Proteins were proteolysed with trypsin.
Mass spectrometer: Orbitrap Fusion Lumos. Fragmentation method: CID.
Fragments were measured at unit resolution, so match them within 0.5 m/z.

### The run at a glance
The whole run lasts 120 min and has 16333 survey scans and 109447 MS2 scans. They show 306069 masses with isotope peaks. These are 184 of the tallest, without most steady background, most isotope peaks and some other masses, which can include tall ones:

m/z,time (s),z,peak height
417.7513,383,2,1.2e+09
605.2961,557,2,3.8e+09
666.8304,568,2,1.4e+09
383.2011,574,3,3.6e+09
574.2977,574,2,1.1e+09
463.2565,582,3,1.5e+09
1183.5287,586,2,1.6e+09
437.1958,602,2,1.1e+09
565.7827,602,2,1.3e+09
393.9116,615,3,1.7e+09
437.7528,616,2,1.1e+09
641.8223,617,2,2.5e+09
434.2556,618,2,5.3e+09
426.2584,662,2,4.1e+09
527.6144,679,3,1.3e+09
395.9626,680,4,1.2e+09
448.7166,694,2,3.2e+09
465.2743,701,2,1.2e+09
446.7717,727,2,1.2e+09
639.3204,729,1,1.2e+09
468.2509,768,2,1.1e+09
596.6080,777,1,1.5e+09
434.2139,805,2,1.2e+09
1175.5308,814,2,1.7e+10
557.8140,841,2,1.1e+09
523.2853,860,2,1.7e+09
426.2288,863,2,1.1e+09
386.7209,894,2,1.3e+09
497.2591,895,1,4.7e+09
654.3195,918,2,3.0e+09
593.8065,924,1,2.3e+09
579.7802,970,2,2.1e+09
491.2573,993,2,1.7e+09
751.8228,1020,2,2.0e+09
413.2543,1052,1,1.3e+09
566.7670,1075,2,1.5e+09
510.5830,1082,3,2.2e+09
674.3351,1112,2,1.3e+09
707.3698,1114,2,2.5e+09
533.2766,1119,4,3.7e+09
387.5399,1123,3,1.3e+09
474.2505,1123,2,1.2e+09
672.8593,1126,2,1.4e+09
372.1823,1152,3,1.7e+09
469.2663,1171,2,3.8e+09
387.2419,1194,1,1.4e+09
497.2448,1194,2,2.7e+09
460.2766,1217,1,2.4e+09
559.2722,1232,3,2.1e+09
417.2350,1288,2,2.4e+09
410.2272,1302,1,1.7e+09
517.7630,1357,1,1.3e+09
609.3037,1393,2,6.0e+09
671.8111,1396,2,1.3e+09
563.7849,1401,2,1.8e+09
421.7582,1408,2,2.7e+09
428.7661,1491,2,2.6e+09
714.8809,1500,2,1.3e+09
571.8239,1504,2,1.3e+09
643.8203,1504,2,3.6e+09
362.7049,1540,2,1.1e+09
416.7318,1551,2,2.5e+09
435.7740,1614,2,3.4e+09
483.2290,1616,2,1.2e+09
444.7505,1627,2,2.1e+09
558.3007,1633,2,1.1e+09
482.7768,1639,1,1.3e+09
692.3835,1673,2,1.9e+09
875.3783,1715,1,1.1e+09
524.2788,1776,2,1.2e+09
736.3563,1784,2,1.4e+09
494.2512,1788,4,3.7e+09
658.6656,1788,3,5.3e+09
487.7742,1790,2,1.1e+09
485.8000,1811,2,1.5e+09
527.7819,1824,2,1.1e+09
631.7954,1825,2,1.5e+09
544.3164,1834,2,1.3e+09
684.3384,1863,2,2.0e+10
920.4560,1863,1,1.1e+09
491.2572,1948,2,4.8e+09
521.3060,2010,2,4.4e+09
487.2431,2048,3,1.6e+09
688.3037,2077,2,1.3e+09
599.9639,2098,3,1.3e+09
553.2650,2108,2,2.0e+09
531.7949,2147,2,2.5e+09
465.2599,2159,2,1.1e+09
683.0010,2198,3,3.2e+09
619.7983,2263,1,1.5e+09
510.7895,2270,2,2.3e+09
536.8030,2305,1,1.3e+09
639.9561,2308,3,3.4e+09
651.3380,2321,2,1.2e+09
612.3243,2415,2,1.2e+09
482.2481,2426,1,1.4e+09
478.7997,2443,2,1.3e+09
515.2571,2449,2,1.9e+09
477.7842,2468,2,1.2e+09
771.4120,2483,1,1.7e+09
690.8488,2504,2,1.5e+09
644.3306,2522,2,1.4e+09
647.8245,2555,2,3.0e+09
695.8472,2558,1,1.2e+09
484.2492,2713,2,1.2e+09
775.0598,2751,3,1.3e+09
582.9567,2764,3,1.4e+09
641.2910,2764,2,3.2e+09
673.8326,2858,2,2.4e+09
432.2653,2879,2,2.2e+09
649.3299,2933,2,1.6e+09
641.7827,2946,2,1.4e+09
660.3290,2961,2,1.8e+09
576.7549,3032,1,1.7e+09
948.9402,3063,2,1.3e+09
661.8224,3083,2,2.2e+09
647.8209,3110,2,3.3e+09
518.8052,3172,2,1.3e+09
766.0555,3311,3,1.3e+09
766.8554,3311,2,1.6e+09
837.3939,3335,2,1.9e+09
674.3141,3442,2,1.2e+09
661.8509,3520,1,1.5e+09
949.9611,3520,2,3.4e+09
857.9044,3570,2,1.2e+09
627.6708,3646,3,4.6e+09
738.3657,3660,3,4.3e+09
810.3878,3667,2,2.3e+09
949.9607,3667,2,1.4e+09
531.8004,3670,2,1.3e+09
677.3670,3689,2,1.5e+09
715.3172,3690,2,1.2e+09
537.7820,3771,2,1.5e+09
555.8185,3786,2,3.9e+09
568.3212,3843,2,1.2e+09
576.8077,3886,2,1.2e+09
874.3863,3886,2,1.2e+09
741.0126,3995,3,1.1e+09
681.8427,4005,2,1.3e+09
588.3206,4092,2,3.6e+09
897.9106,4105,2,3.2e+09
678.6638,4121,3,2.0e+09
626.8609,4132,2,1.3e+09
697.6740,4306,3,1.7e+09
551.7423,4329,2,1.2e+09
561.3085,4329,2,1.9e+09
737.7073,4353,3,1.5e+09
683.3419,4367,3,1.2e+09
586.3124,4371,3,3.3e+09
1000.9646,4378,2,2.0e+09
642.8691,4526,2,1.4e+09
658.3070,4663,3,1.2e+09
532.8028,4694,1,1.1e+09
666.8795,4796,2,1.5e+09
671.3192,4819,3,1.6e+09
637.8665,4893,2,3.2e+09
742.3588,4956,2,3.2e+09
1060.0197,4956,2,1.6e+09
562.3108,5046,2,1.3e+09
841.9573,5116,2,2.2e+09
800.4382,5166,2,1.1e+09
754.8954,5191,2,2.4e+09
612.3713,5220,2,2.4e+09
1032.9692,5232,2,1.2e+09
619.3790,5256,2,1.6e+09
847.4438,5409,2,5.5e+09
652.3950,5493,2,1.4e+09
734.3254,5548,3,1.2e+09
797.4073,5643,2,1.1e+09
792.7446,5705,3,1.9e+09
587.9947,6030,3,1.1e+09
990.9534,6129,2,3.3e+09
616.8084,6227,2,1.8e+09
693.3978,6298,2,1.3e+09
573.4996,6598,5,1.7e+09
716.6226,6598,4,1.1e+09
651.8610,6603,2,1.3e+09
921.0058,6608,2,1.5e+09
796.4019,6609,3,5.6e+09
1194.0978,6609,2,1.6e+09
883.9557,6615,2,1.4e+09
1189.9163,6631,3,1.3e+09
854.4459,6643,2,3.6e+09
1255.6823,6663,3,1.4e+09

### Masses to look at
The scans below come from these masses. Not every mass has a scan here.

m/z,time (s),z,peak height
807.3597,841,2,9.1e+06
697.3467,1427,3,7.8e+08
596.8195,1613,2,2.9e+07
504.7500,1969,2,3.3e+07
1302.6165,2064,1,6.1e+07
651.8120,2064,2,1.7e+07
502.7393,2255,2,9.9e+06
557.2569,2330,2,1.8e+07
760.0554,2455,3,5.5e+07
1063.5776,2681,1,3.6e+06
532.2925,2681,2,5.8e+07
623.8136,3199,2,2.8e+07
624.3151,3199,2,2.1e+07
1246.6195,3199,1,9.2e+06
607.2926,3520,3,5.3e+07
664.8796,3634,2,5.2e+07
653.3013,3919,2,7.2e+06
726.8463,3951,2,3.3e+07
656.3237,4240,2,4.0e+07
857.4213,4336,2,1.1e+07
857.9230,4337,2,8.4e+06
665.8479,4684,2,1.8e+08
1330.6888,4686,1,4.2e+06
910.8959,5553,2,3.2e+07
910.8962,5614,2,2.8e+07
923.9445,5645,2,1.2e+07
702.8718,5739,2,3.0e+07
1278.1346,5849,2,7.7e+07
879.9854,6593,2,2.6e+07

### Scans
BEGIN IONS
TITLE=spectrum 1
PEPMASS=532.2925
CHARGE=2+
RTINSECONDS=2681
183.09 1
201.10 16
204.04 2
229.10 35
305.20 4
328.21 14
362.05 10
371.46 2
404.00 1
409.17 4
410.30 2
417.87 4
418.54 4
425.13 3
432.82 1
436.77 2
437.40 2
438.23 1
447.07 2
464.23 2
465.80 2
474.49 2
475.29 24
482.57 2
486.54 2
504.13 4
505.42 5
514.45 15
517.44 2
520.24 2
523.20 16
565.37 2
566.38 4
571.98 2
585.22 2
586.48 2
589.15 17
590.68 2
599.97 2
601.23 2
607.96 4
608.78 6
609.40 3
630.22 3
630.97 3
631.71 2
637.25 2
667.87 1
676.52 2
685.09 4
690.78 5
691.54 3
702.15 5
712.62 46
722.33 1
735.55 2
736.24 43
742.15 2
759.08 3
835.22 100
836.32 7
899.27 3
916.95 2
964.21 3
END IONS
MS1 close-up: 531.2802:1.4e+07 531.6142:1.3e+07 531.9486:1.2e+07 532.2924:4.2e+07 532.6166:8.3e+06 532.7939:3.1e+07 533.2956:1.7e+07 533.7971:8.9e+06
Top candidate: VEVFNIGTGK (very strong, 99%)
Peak identities:
201.10: a2
204.04: y2
229.10: b2
305.20: y3
328.21: b3
362.05: y4
475.29: y5 or b4
523.20: p-H2O^2+
589.15: y6 or b5
685.09: b6-NH3
702.15: b6
736.24: y7
742.15: b7-NH3
759.08: b7
835.22: y8
836.32: y8 iso1
899.27: b9-H2O

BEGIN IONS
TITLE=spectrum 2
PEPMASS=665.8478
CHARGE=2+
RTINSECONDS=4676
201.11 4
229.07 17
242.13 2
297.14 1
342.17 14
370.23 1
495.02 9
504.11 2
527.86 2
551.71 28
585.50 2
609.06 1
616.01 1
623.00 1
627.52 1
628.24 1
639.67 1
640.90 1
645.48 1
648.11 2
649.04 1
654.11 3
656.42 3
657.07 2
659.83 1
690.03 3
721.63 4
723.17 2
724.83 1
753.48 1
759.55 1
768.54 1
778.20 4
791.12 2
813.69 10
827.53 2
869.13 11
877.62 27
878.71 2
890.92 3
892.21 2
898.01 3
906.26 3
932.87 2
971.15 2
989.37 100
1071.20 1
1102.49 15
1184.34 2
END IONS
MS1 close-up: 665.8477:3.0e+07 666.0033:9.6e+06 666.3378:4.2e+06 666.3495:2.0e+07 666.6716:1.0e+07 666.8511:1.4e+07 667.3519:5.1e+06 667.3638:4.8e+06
Top candidate: VEIPTTWDELK (very strong, 99%)
Peak identities:
201.11: a2
229.07: b2
242.13: y2-H2O
342.17: b3
495.02: y8^2+
551.71: y9^2+
892.21: y7
989.37: y8
1102.49: y9

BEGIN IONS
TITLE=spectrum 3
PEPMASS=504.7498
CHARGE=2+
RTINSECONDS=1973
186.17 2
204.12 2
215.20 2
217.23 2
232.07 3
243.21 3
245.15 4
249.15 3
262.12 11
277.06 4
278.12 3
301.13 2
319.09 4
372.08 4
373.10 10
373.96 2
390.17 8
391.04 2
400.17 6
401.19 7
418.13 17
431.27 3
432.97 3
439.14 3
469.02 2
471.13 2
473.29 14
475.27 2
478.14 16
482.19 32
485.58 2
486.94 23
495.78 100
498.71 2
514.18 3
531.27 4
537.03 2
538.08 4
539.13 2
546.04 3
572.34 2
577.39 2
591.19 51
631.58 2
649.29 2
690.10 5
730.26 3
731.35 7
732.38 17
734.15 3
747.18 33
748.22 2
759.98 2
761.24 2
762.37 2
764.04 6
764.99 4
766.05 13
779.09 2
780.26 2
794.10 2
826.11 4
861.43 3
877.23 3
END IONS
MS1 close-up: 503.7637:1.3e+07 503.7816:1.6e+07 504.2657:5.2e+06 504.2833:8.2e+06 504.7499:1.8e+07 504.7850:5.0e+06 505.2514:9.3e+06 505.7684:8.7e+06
Top candidate: no peptide assigned

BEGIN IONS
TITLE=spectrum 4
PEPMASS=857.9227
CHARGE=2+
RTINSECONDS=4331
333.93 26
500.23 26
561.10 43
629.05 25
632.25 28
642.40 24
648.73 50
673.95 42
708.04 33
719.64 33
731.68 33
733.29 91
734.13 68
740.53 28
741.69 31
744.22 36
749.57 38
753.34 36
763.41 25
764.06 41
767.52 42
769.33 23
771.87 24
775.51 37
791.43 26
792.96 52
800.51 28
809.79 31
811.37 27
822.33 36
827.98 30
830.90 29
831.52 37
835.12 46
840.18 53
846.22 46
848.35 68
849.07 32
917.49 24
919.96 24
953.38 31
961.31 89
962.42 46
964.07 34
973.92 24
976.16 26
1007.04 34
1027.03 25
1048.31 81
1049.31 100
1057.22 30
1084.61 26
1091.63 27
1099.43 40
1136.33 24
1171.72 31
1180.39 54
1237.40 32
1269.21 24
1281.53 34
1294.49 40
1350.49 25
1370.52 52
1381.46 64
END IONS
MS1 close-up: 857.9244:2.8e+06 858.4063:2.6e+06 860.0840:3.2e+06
Top candidate: YAVSNMSDITATIAEK selected as M+1 (very strong, 99%)
Peak identities:
333.93: b3
561.10: y5
632.25: y6
733.29: y7
740.53: y14^2+
753.34: b7
846.22: y8
848.35: p-H2O^2+
961.31: y9
962.42: y9 iso1
1048.31: y10
1136.33: b11-NH3
1350.49: b13-NH3

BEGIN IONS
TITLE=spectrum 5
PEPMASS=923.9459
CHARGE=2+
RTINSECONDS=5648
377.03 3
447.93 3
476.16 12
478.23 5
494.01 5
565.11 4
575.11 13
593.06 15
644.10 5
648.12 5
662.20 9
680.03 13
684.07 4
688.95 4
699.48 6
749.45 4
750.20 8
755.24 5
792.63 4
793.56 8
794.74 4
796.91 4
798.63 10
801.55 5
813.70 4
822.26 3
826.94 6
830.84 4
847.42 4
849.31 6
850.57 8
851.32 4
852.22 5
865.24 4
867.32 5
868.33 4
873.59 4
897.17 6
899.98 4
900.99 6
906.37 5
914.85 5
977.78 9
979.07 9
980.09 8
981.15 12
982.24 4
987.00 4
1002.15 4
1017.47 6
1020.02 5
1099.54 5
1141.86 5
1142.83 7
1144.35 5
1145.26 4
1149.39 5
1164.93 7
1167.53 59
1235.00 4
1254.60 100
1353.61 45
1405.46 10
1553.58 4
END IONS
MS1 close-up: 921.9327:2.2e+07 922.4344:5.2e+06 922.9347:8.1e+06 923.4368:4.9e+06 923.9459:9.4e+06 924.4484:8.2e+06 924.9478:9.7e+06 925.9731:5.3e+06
Top candidate: SYSGVVSPDQFSDLAFK (very strong, 99%)
Peak identities:
377.03: b4-H2O
476.16: b5-H2O
494.01: b5
565.11: a6
575.11: b6-H2O or y5-H2O
593.06: y5 or b6
662.20: b7-H2O or y6-H2O
680.03: b7 or y6
755.24: y14^2+
798.63: y15^2+
914.85: p-H2O^2+
1167.53: y10
1254.60: y11
1353.61: y12
1553.58: b15

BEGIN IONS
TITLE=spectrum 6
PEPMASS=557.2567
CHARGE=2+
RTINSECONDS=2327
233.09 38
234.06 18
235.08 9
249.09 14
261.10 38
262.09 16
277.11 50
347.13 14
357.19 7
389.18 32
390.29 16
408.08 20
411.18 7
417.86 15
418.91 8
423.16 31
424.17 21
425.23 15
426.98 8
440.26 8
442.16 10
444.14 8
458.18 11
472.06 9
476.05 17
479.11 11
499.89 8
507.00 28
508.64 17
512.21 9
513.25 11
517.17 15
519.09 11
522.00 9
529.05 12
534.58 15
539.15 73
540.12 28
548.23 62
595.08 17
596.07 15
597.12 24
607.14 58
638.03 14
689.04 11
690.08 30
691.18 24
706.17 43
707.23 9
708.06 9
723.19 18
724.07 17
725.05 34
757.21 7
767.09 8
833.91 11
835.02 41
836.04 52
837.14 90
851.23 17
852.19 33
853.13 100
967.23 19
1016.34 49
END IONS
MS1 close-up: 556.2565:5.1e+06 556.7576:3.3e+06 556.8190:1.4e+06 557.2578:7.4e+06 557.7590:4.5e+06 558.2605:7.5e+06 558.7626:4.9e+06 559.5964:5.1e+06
Top candidate: FEMVMETAR (very strong, 99%)
Peak identities:
249.09: a2
277.11: b2
347.13: y3
408.08: b3
476.05: y4
507.00: b4
548.23: p-H2O^2+
607.14: y5
638.03: b5
706.17: y6
707.23: y6 iso1
767.09: b6
837.14: y7

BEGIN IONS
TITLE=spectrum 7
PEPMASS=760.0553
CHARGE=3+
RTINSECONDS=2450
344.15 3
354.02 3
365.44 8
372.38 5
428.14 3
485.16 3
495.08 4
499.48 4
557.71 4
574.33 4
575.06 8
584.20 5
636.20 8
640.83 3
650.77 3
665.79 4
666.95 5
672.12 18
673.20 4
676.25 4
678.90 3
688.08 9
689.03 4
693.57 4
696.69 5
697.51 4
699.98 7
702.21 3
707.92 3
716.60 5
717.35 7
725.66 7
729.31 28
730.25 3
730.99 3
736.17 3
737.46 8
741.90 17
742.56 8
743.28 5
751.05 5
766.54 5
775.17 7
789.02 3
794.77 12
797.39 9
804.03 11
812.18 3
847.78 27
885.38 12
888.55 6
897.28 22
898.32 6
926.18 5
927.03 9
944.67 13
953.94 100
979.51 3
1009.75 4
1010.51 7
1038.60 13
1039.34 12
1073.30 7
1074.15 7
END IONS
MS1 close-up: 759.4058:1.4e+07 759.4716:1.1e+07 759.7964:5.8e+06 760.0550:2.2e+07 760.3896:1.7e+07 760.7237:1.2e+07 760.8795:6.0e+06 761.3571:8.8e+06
Top candidate: SNGIIVTNDHQTLGVGPGQTNR (very strong, 99%)
Peak identities:
354.02: b4-H2O
365.44: y7^2+
485.16: b5
575.06: y5
584.20: b6
640.83: b12^2+
672.12: y6
673.20: y6 iso1
729.31: y7
730.25: y7 iso1
794.77: b16-H2O^2+
797.39: y15^2+
804.03: b16^2+
847.78: y16^2+
885.38: y9
897.28: y17^2+ or b9-NH3
944.67: b19^2+ or y18-H2O^2+
953.94: y18^2+
1010.51: y19^2+
1039.34: y20^2+

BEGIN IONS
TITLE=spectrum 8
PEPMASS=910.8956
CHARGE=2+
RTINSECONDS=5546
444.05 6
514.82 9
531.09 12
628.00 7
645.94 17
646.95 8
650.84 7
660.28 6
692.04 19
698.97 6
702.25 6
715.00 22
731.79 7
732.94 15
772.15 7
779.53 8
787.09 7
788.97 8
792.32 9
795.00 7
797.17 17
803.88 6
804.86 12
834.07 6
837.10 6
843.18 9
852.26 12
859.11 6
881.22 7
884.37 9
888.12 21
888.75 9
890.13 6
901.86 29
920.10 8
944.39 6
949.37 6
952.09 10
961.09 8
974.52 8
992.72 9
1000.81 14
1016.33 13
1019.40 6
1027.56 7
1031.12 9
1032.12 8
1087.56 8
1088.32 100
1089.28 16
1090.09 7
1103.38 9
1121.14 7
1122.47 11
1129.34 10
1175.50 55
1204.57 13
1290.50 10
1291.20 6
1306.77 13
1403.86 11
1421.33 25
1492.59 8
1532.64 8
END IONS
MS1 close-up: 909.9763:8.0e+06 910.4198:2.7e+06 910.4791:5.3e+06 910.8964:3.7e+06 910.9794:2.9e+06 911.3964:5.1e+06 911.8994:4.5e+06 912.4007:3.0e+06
Top candidate: AGVTADMSPADIC(nem)DAMK (very strong, 99%)
Peak identities:
628.00: b7-H2O
645.94: b7
646.95: b7 iso1
692.04: y5
732.94: b8
787.09: y6-H2O
797.17: y14^2+
901.86: p-H2O^2+
920.10: y7
1016.33: b11
1088.32: y9
1089.28: y9 iso1
1129.34: b12
1175.50: y10
1421.33: y12
1492.59: y13

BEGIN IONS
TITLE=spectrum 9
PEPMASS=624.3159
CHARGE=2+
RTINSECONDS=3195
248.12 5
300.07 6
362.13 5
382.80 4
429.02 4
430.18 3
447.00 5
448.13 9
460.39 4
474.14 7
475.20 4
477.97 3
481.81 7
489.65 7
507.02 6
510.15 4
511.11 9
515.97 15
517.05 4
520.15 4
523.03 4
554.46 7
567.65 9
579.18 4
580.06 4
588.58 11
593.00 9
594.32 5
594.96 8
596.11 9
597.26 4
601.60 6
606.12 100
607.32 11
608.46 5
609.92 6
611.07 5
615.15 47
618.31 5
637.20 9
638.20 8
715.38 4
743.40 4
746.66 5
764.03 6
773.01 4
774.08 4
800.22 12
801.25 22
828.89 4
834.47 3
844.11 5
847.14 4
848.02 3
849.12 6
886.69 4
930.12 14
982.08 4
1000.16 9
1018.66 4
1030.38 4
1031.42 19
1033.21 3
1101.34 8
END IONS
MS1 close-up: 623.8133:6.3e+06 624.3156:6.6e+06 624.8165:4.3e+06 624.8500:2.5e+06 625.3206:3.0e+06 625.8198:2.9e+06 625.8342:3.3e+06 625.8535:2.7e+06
Top candidate: DTTEYYLLTK selected as M+1 (very strong, 99%)
Peak identities:
248.12: y2
300.07: b3-H2O
429.02: b4-H2O
447.00: b4
474.14: y4
515.97: y8^2+
615.15: p-H2O^2+
637.20: y5
773.01: b6
800.22: y6
1030.38: y8

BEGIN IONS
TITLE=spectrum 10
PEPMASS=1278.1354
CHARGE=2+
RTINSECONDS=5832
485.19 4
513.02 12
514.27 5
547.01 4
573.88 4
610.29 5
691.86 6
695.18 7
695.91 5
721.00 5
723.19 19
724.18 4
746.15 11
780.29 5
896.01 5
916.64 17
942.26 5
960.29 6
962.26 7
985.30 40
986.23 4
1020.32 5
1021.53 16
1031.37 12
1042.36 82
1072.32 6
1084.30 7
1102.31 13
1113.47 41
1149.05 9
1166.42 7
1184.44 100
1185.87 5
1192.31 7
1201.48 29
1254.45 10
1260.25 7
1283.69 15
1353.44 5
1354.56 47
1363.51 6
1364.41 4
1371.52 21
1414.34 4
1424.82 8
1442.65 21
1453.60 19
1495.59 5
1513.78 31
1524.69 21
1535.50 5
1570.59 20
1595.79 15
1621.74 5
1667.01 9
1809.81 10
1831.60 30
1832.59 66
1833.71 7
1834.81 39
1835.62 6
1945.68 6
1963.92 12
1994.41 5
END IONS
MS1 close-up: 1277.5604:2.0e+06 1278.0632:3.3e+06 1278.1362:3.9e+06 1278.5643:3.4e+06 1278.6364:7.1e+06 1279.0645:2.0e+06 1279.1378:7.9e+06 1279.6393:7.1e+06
Top candidate: EEYGIEPAAAAVAVAAGPAAGAAAAEEK (very strong, 99%)
Peak identities:
547.01: y5
746.15: y8
942.26: b9-H2O
960.29: b9
985.30: y11
986.23: y11 iso1
1031.37: b10
1042.36: y12
1084.30: b11-H2O
1102.31: b11
1113.47: y13
1149.05: y26^2+
1166.42: y14-H2O
1184.44: y14
1201.48: b12
1254.45: b13-H2O
1283.69: y15
1353.44: b14-H2O
1354.56: y16
1371.52: b14
1442.65: b15
1453.60: y17
1495.59: b16-H2O
1513.78: b16
1524.69: y18
1570.59: b17
1595.79: y19
1809.81: b20
1834.81: y22
1835.62: y22 iso1
1963.92: y23

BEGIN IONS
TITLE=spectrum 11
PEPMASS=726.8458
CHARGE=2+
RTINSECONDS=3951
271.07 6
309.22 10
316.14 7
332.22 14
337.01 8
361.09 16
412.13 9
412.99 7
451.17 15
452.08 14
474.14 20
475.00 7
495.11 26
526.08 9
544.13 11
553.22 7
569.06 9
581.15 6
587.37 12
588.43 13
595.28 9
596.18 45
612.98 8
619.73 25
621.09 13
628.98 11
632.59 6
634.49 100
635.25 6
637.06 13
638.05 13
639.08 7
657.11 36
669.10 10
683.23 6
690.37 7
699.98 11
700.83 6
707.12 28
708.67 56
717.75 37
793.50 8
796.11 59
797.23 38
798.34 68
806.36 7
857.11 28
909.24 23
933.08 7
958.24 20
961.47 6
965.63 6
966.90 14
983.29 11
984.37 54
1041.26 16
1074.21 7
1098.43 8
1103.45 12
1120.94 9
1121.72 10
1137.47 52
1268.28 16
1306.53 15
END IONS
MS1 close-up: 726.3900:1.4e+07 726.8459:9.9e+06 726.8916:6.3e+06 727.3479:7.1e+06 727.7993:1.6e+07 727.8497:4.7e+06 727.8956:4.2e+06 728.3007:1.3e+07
Top candidate: ALMC(nem)LAETYGQK (very strong, 99%)
Peak identities:
316.14: b3
332.22: y3
495.11: y4
526.08: b4-H2O
544.13: b4
569.06: y9^2+
596.18: y5
634.49: y10^2+
657.11: b5
707.12: y6-H2O
717.75: p-H2O^2+
796.11: y7
797.23: y7 iso1
857.11: b7
909.24: y8
958.24: b8
1103.45: b9-H2O
1137.47: y9
1268.28: y10
1306.53: b11

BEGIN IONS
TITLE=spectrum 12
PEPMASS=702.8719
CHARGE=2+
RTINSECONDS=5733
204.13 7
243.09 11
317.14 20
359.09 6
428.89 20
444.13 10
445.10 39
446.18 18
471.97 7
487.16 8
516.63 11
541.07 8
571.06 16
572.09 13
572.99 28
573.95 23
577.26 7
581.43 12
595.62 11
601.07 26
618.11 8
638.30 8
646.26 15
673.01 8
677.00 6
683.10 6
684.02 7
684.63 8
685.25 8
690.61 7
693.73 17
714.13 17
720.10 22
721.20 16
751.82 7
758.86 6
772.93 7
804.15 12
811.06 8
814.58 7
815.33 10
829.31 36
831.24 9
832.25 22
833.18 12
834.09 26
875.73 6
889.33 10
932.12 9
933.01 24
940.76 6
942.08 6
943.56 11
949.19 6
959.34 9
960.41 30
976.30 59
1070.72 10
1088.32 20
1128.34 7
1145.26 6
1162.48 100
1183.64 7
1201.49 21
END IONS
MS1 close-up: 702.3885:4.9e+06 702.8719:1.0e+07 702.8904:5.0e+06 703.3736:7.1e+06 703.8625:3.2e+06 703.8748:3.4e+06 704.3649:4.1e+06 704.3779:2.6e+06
Top candidate: LEGEFDLNGILGK (very strong, 99%)
Peak identities:
204.13: y2
243.09: b2
317.14: y3
428.89: b4
487.16: y5
601.07: y6
646.26: y12^2+
673.01: b6-H2O
693.73: p-H2O^2+
714.13: y7
804.15: b7
829.31: y8
959.34: y9-NH3
976.30: y9
1088.32: b10
1145.26: y11-NH3
1162.48: y11
1201.49: b11

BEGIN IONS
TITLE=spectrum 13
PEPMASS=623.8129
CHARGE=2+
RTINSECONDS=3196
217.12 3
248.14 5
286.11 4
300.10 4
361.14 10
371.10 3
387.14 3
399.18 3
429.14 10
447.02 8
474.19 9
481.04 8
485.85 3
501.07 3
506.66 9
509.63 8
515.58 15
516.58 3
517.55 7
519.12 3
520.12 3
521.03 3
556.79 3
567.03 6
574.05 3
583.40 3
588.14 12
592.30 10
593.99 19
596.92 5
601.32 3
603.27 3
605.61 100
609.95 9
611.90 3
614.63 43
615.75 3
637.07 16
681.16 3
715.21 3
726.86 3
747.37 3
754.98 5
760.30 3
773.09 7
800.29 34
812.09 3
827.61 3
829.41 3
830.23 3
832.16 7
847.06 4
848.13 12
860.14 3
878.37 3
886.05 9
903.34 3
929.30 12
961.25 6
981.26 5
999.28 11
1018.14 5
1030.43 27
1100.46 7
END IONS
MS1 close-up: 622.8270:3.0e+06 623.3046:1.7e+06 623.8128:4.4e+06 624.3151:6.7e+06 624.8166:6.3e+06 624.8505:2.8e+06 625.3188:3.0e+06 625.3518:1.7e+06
Top candidate: DTTEYYLLTK (very strong, 99%)
Peak identities:
248.14: y2
300.10: b3-H2O
361.14: y3
429.14: b4-H2O
447.02: b4
474.19: y4
506.66: y8-H2O^2+
515.58: y8^2+
609.95: b5
614.63: p-H2O^2+
637.07: y5
773.09: b6
800.29: y6
929.30: y7
981.26: b8-H2O
999.28: b8
1030.43: y8
1100.46: b9

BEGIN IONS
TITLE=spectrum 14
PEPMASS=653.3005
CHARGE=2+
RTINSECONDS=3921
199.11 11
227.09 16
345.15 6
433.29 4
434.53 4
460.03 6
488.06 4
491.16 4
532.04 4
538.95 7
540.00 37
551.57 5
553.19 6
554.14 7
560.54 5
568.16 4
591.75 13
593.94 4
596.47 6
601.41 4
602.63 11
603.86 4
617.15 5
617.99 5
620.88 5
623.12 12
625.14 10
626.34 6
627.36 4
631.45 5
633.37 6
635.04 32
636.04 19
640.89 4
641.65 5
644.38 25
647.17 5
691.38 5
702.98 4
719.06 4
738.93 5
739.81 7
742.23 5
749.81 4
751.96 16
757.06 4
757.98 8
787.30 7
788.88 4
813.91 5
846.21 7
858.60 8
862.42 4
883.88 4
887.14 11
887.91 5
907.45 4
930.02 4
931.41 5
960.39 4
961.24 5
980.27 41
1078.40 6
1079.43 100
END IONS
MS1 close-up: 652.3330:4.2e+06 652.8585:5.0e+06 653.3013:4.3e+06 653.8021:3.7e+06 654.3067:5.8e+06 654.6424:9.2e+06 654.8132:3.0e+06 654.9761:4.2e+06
Top candidate: IIVC(nem)EYC(nem)GR (very strong, 99%)
Peak identities:
199.11: a2
227.09: b2
460.03: y3
540.00: y7^2+
554.14: b4
623.12: y4
644.38: p-H2O^2+
846.21: b6
980.27: y6
1079.43: y7

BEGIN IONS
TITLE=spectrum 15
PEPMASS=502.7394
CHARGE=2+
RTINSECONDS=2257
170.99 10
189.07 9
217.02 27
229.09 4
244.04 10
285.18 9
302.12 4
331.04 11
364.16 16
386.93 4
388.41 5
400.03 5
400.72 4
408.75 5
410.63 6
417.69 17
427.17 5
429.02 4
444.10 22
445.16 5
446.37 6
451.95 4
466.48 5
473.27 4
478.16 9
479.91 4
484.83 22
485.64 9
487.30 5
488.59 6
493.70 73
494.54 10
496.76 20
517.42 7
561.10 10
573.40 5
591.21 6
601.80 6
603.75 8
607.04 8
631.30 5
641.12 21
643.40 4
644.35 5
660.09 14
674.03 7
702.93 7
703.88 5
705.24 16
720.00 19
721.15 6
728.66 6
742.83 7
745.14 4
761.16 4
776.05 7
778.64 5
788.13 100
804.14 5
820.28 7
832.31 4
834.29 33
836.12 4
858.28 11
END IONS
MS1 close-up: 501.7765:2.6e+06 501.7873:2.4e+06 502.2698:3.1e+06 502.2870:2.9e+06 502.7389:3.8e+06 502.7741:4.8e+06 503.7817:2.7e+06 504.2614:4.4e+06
Top candidate: SEFYFPSK (strong, 95%)
Peak identities:
189.07: a2
217.02: b2
331.04: y3
364.16: b3
478.16: y4
493.70: p-H2O^2+
641.12: y5
788.13: y6
858.28: b7

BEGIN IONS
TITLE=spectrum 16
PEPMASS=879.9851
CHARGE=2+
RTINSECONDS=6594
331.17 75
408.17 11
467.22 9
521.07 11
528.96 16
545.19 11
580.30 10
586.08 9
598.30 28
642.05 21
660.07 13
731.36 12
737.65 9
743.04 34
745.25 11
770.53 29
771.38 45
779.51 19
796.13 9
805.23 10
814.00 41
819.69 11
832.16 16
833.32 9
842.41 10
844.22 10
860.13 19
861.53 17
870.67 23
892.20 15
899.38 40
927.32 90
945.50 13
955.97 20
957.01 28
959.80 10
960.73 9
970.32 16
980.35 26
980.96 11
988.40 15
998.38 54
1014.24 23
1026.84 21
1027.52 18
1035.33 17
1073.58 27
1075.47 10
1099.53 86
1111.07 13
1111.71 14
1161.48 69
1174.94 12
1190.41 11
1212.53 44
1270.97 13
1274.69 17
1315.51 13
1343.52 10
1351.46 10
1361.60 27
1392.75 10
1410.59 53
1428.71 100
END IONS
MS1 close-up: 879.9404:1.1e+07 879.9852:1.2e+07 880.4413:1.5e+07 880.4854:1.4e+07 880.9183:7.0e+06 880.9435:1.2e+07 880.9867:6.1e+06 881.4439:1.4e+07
Top candidate: GQVLSIFDPASVTIPSK (very strong, 99%)
Peak identities:
331.17: y3
467.22: b5-H2O
545.19: y5
580.30: b6-H2O
598.30: b6
731.36: y7
745.25: b7
842.41: b8-H2O or y16-H2O^2+
870.67: p-H2O^2+
899.38: y9
1014.24: y10
1161.48: y11
1274.69: y12
1315.51: b13
1343.52: y13-H2O
1361.60: y13
1410.59: b14-H2O
1428.71: b14

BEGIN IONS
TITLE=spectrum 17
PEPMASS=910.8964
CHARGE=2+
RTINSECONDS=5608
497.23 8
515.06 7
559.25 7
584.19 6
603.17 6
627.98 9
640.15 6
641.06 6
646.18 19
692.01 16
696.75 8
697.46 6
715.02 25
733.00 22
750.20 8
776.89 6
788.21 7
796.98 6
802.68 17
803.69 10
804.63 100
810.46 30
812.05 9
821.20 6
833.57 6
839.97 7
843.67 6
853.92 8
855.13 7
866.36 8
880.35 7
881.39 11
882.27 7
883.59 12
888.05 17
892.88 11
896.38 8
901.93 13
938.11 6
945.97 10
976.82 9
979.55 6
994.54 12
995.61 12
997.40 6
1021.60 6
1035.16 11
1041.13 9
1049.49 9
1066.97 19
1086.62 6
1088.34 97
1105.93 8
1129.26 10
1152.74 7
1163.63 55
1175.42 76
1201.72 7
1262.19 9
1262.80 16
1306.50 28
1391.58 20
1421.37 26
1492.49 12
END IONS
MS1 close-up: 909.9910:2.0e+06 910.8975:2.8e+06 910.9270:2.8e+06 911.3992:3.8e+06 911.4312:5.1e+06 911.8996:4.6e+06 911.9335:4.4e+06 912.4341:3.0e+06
The same precursor as scan 8. Shared peaks include scan 8's b7, b8, b12, y5, y9, y10, y12 and y13.
Top candidate: AGVTADMSPADIC(nem)DAMK (strong, 90%)
Peak identities:
497.23: b6-H2O
515.06: b6
627.98: b7-H2O
646.18: b7
692.01: y5
733.00: b8
901.93: p-H2O^2+
1088.34: y9
1129.26: b12
1175.42: y10
1306.50: y11
1421.37: y12
1492.49: y13

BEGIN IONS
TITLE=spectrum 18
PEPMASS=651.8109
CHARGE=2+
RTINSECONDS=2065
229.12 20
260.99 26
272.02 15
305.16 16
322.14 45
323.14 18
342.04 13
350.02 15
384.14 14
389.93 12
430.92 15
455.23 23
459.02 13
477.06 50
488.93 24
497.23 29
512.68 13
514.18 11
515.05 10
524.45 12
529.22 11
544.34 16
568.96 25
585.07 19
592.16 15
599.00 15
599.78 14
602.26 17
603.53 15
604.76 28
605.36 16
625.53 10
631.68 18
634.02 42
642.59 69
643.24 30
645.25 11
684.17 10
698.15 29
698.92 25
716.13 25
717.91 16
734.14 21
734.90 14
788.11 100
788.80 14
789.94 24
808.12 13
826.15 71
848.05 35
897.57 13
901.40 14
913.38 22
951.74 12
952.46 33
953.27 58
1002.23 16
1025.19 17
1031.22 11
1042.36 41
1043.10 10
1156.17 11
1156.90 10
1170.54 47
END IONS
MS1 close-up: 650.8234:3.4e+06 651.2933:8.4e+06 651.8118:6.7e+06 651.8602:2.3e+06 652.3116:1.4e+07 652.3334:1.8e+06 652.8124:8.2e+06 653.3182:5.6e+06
Top candidate: VEILNEQSEGAN (very strong, 99%)
Peak identities:
229.12: b2
260.99: y3
342.04: b3
389.93: y4
455.23: b4
459.02: y5-H2O
477.06: y5
642.59: p-H2O^2+
698.15: b6
716.13: y7-H2O
734.14: y7
826.15: b7
848.05: y8
913.38: b8
1042.36: b9
1170.54: b11

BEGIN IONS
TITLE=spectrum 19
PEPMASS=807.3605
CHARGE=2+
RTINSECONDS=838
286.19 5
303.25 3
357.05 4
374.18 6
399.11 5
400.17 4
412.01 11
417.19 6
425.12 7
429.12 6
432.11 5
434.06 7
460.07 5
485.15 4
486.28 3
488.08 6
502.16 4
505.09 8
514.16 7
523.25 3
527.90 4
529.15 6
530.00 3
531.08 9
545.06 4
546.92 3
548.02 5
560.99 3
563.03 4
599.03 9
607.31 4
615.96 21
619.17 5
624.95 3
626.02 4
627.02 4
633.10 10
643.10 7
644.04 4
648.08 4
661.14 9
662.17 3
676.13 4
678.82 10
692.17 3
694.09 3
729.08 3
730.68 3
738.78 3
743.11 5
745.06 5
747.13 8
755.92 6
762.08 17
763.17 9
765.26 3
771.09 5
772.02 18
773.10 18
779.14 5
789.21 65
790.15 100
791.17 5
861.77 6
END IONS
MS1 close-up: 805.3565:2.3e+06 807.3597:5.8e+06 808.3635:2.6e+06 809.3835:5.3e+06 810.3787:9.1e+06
Top candidate: unassigned

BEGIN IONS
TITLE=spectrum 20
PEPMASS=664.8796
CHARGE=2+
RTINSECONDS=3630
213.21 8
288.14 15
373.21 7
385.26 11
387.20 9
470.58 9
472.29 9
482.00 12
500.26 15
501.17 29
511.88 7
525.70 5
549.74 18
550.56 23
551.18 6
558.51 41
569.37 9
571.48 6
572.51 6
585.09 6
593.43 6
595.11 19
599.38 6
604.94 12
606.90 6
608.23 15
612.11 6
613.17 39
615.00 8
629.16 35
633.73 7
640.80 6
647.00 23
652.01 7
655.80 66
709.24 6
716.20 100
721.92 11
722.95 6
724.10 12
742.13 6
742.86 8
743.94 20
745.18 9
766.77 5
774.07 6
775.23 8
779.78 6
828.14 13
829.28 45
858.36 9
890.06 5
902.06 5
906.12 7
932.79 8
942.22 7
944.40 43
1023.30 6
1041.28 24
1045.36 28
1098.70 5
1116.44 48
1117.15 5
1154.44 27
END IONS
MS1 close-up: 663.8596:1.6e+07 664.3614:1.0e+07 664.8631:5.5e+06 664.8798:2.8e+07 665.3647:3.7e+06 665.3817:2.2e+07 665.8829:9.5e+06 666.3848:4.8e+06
Top candidate: VLATDISQNVLR (very strong, 99%)
Peak identities:
288.14: y2
387.20: y3
482.00: b5-H2O
500.26: b5
501.17: y4
549.74: y10-H2O^2+
558.51: y10^2+
595.11: b6-H2O
612.11: y5-NH3
613.17: b6
629.16: y5
655.80: p-H2O^2+
716.20: y6
828.14: b8
829.28: y7
942.22: b9
944.40: y8
1023.30: b10-H2O
1041.28: b10
1045.36: y9
1116.44: y10
1154.44: b11

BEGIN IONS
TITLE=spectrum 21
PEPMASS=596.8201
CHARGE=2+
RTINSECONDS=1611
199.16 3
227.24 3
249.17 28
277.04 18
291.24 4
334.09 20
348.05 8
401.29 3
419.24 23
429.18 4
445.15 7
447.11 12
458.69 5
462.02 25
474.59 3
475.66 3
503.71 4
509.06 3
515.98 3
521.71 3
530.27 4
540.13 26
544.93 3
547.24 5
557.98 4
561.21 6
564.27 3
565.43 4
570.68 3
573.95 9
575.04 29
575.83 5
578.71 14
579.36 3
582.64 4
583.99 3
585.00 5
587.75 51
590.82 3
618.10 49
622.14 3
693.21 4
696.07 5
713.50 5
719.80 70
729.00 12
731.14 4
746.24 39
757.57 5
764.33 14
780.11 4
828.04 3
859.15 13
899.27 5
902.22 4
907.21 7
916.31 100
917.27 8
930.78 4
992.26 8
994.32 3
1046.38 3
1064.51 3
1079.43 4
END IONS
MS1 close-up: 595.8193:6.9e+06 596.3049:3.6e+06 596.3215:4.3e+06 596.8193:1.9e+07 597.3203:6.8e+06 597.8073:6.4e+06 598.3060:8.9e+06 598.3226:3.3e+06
Top candidate: IYGLQGVNGSGK (very strong, 99%)
Peak identities:
249.17: a2
277.04: b2
334.09: b3
348.05: y4
419.24: a4
429.18: b4-H2O
445.15: y5-NH3
447.11: b4
458.69: y10^2+
462.02: y5
540.13: y11^2+
547.24: a5
561.21: y6
575.04: b5
587.75: p-H2O^2+
618.10: y7
731.14: b7
746.24: y8
859.15: y9
899.27: y10-NH3
902.22: b9
916.31: y10
917.27: y10 iso1
1046.38: b11
1079.43: y11

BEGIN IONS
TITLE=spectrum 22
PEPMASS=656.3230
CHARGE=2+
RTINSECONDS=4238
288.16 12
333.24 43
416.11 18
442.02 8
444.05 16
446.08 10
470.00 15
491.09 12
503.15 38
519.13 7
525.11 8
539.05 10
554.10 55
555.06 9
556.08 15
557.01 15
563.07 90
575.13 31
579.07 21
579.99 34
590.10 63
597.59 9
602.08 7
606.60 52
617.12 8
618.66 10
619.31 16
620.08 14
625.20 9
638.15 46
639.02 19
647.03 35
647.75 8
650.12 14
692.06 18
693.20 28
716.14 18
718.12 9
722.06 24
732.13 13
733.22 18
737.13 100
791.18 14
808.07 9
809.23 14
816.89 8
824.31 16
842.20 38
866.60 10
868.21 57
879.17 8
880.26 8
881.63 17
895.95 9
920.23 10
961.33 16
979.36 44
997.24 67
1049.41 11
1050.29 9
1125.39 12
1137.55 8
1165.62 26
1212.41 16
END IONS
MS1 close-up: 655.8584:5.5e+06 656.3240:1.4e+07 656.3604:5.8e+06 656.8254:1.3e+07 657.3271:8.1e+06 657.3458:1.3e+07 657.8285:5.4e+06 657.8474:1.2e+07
Top candidate: VSQEMFSGIWK (very strong, 99%)
Peak identities:
333.24: y2
416.11: a4
444.05: b4
446.08: y3
503.15: y4
557.01: b5-H2O
563.07: y9^2+
575.13: b5
590.10: y5
606.60: y10^2+
647.03: p-H2O^2+
722.06: b6
737.13: y6
791.18: b7-H2O
809.23: b7
868.21: y7
961.33: b9-H2O
979.36: b9
997.24: y8
1125.39: y9
1212.41: y10

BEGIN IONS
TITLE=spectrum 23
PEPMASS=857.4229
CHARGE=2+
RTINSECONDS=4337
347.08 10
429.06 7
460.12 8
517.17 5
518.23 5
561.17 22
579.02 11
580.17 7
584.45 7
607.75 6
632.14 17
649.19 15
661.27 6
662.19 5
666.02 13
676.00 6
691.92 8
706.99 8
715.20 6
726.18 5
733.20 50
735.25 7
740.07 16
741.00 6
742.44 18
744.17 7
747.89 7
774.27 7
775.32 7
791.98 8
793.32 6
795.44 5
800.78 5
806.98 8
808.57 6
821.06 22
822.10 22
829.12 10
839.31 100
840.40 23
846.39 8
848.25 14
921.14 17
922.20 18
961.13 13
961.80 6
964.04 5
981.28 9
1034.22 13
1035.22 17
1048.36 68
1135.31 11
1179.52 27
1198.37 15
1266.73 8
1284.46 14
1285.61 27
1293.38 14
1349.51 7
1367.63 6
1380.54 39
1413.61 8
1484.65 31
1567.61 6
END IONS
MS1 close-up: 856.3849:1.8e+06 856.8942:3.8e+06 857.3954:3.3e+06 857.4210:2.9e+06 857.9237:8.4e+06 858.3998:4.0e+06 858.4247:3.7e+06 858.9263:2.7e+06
Top candidate: YAVSNMSDITATIAEK (very strong, 99%)
Peak identities:
347.08: y3
460.12: y4
517.17: b5-H2O
561.17: y5
632.14: y6
649.19: b6-NH3
666.02: b6
715.20: y7-H2O
733.20: y7
735.25: b7-H2O
740.07: y14^2+
846.39: y8
848.25: p-H2O^2+
961.13: y9
981.28: b9
1048.36: y10
1135.31: b11-H2O
1179.52: y11
1293.38: y12
1349.51: b13-H2O
1367.63: b13
1380.54: y13
1567.61: b15

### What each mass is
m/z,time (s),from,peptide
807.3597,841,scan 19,unknown
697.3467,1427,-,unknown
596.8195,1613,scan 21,IYGLQGVNGSGK
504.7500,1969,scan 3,unknown
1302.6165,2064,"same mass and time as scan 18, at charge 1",VEILNEQSEGAN
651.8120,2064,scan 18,VEILNEQSEGAN
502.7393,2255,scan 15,SEFYFPSK
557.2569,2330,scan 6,FEMVMETAR
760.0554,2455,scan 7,SNGIIVTNDHQTLGVGPGQTNR
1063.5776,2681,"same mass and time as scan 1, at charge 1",VEVFNIGTGK
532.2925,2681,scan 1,VEVFNIGTGK
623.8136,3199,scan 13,DTTEYYLLTK
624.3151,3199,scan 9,DTTEYYLLTK selected as M+1
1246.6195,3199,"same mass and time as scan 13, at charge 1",DTTEYYLLTK
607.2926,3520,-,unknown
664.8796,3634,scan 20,VLATDISQNVLR
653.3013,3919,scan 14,IIVC(nem)EYC(nem)GR
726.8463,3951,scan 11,ALMC(nem)LAETYGQK
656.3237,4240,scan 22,VSQEMFSGIWK
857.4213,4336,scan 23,YAVSNMSDITATIAEK
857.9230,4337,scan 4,YAVSNMSDITATIAEK selected as M+1
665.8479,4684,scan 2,VEIPTTWDELK
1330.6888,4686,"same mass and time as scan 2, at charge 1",VEIPTTWDELK
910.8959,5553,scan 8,AGVTADMSPADIC(nem)DAMK
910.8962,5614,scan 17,AGVTADMSPADIC(nem)DAMK
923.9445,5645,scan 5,SYSGVVSPDQFSDLAFK
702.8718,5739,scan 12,LEGEFDLNGILGK
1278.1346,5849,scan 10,EEYGIEPAAAAVAVAAGPAAGAAAAEEK
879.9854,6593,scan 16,GQVLSIFDPASVTIPSK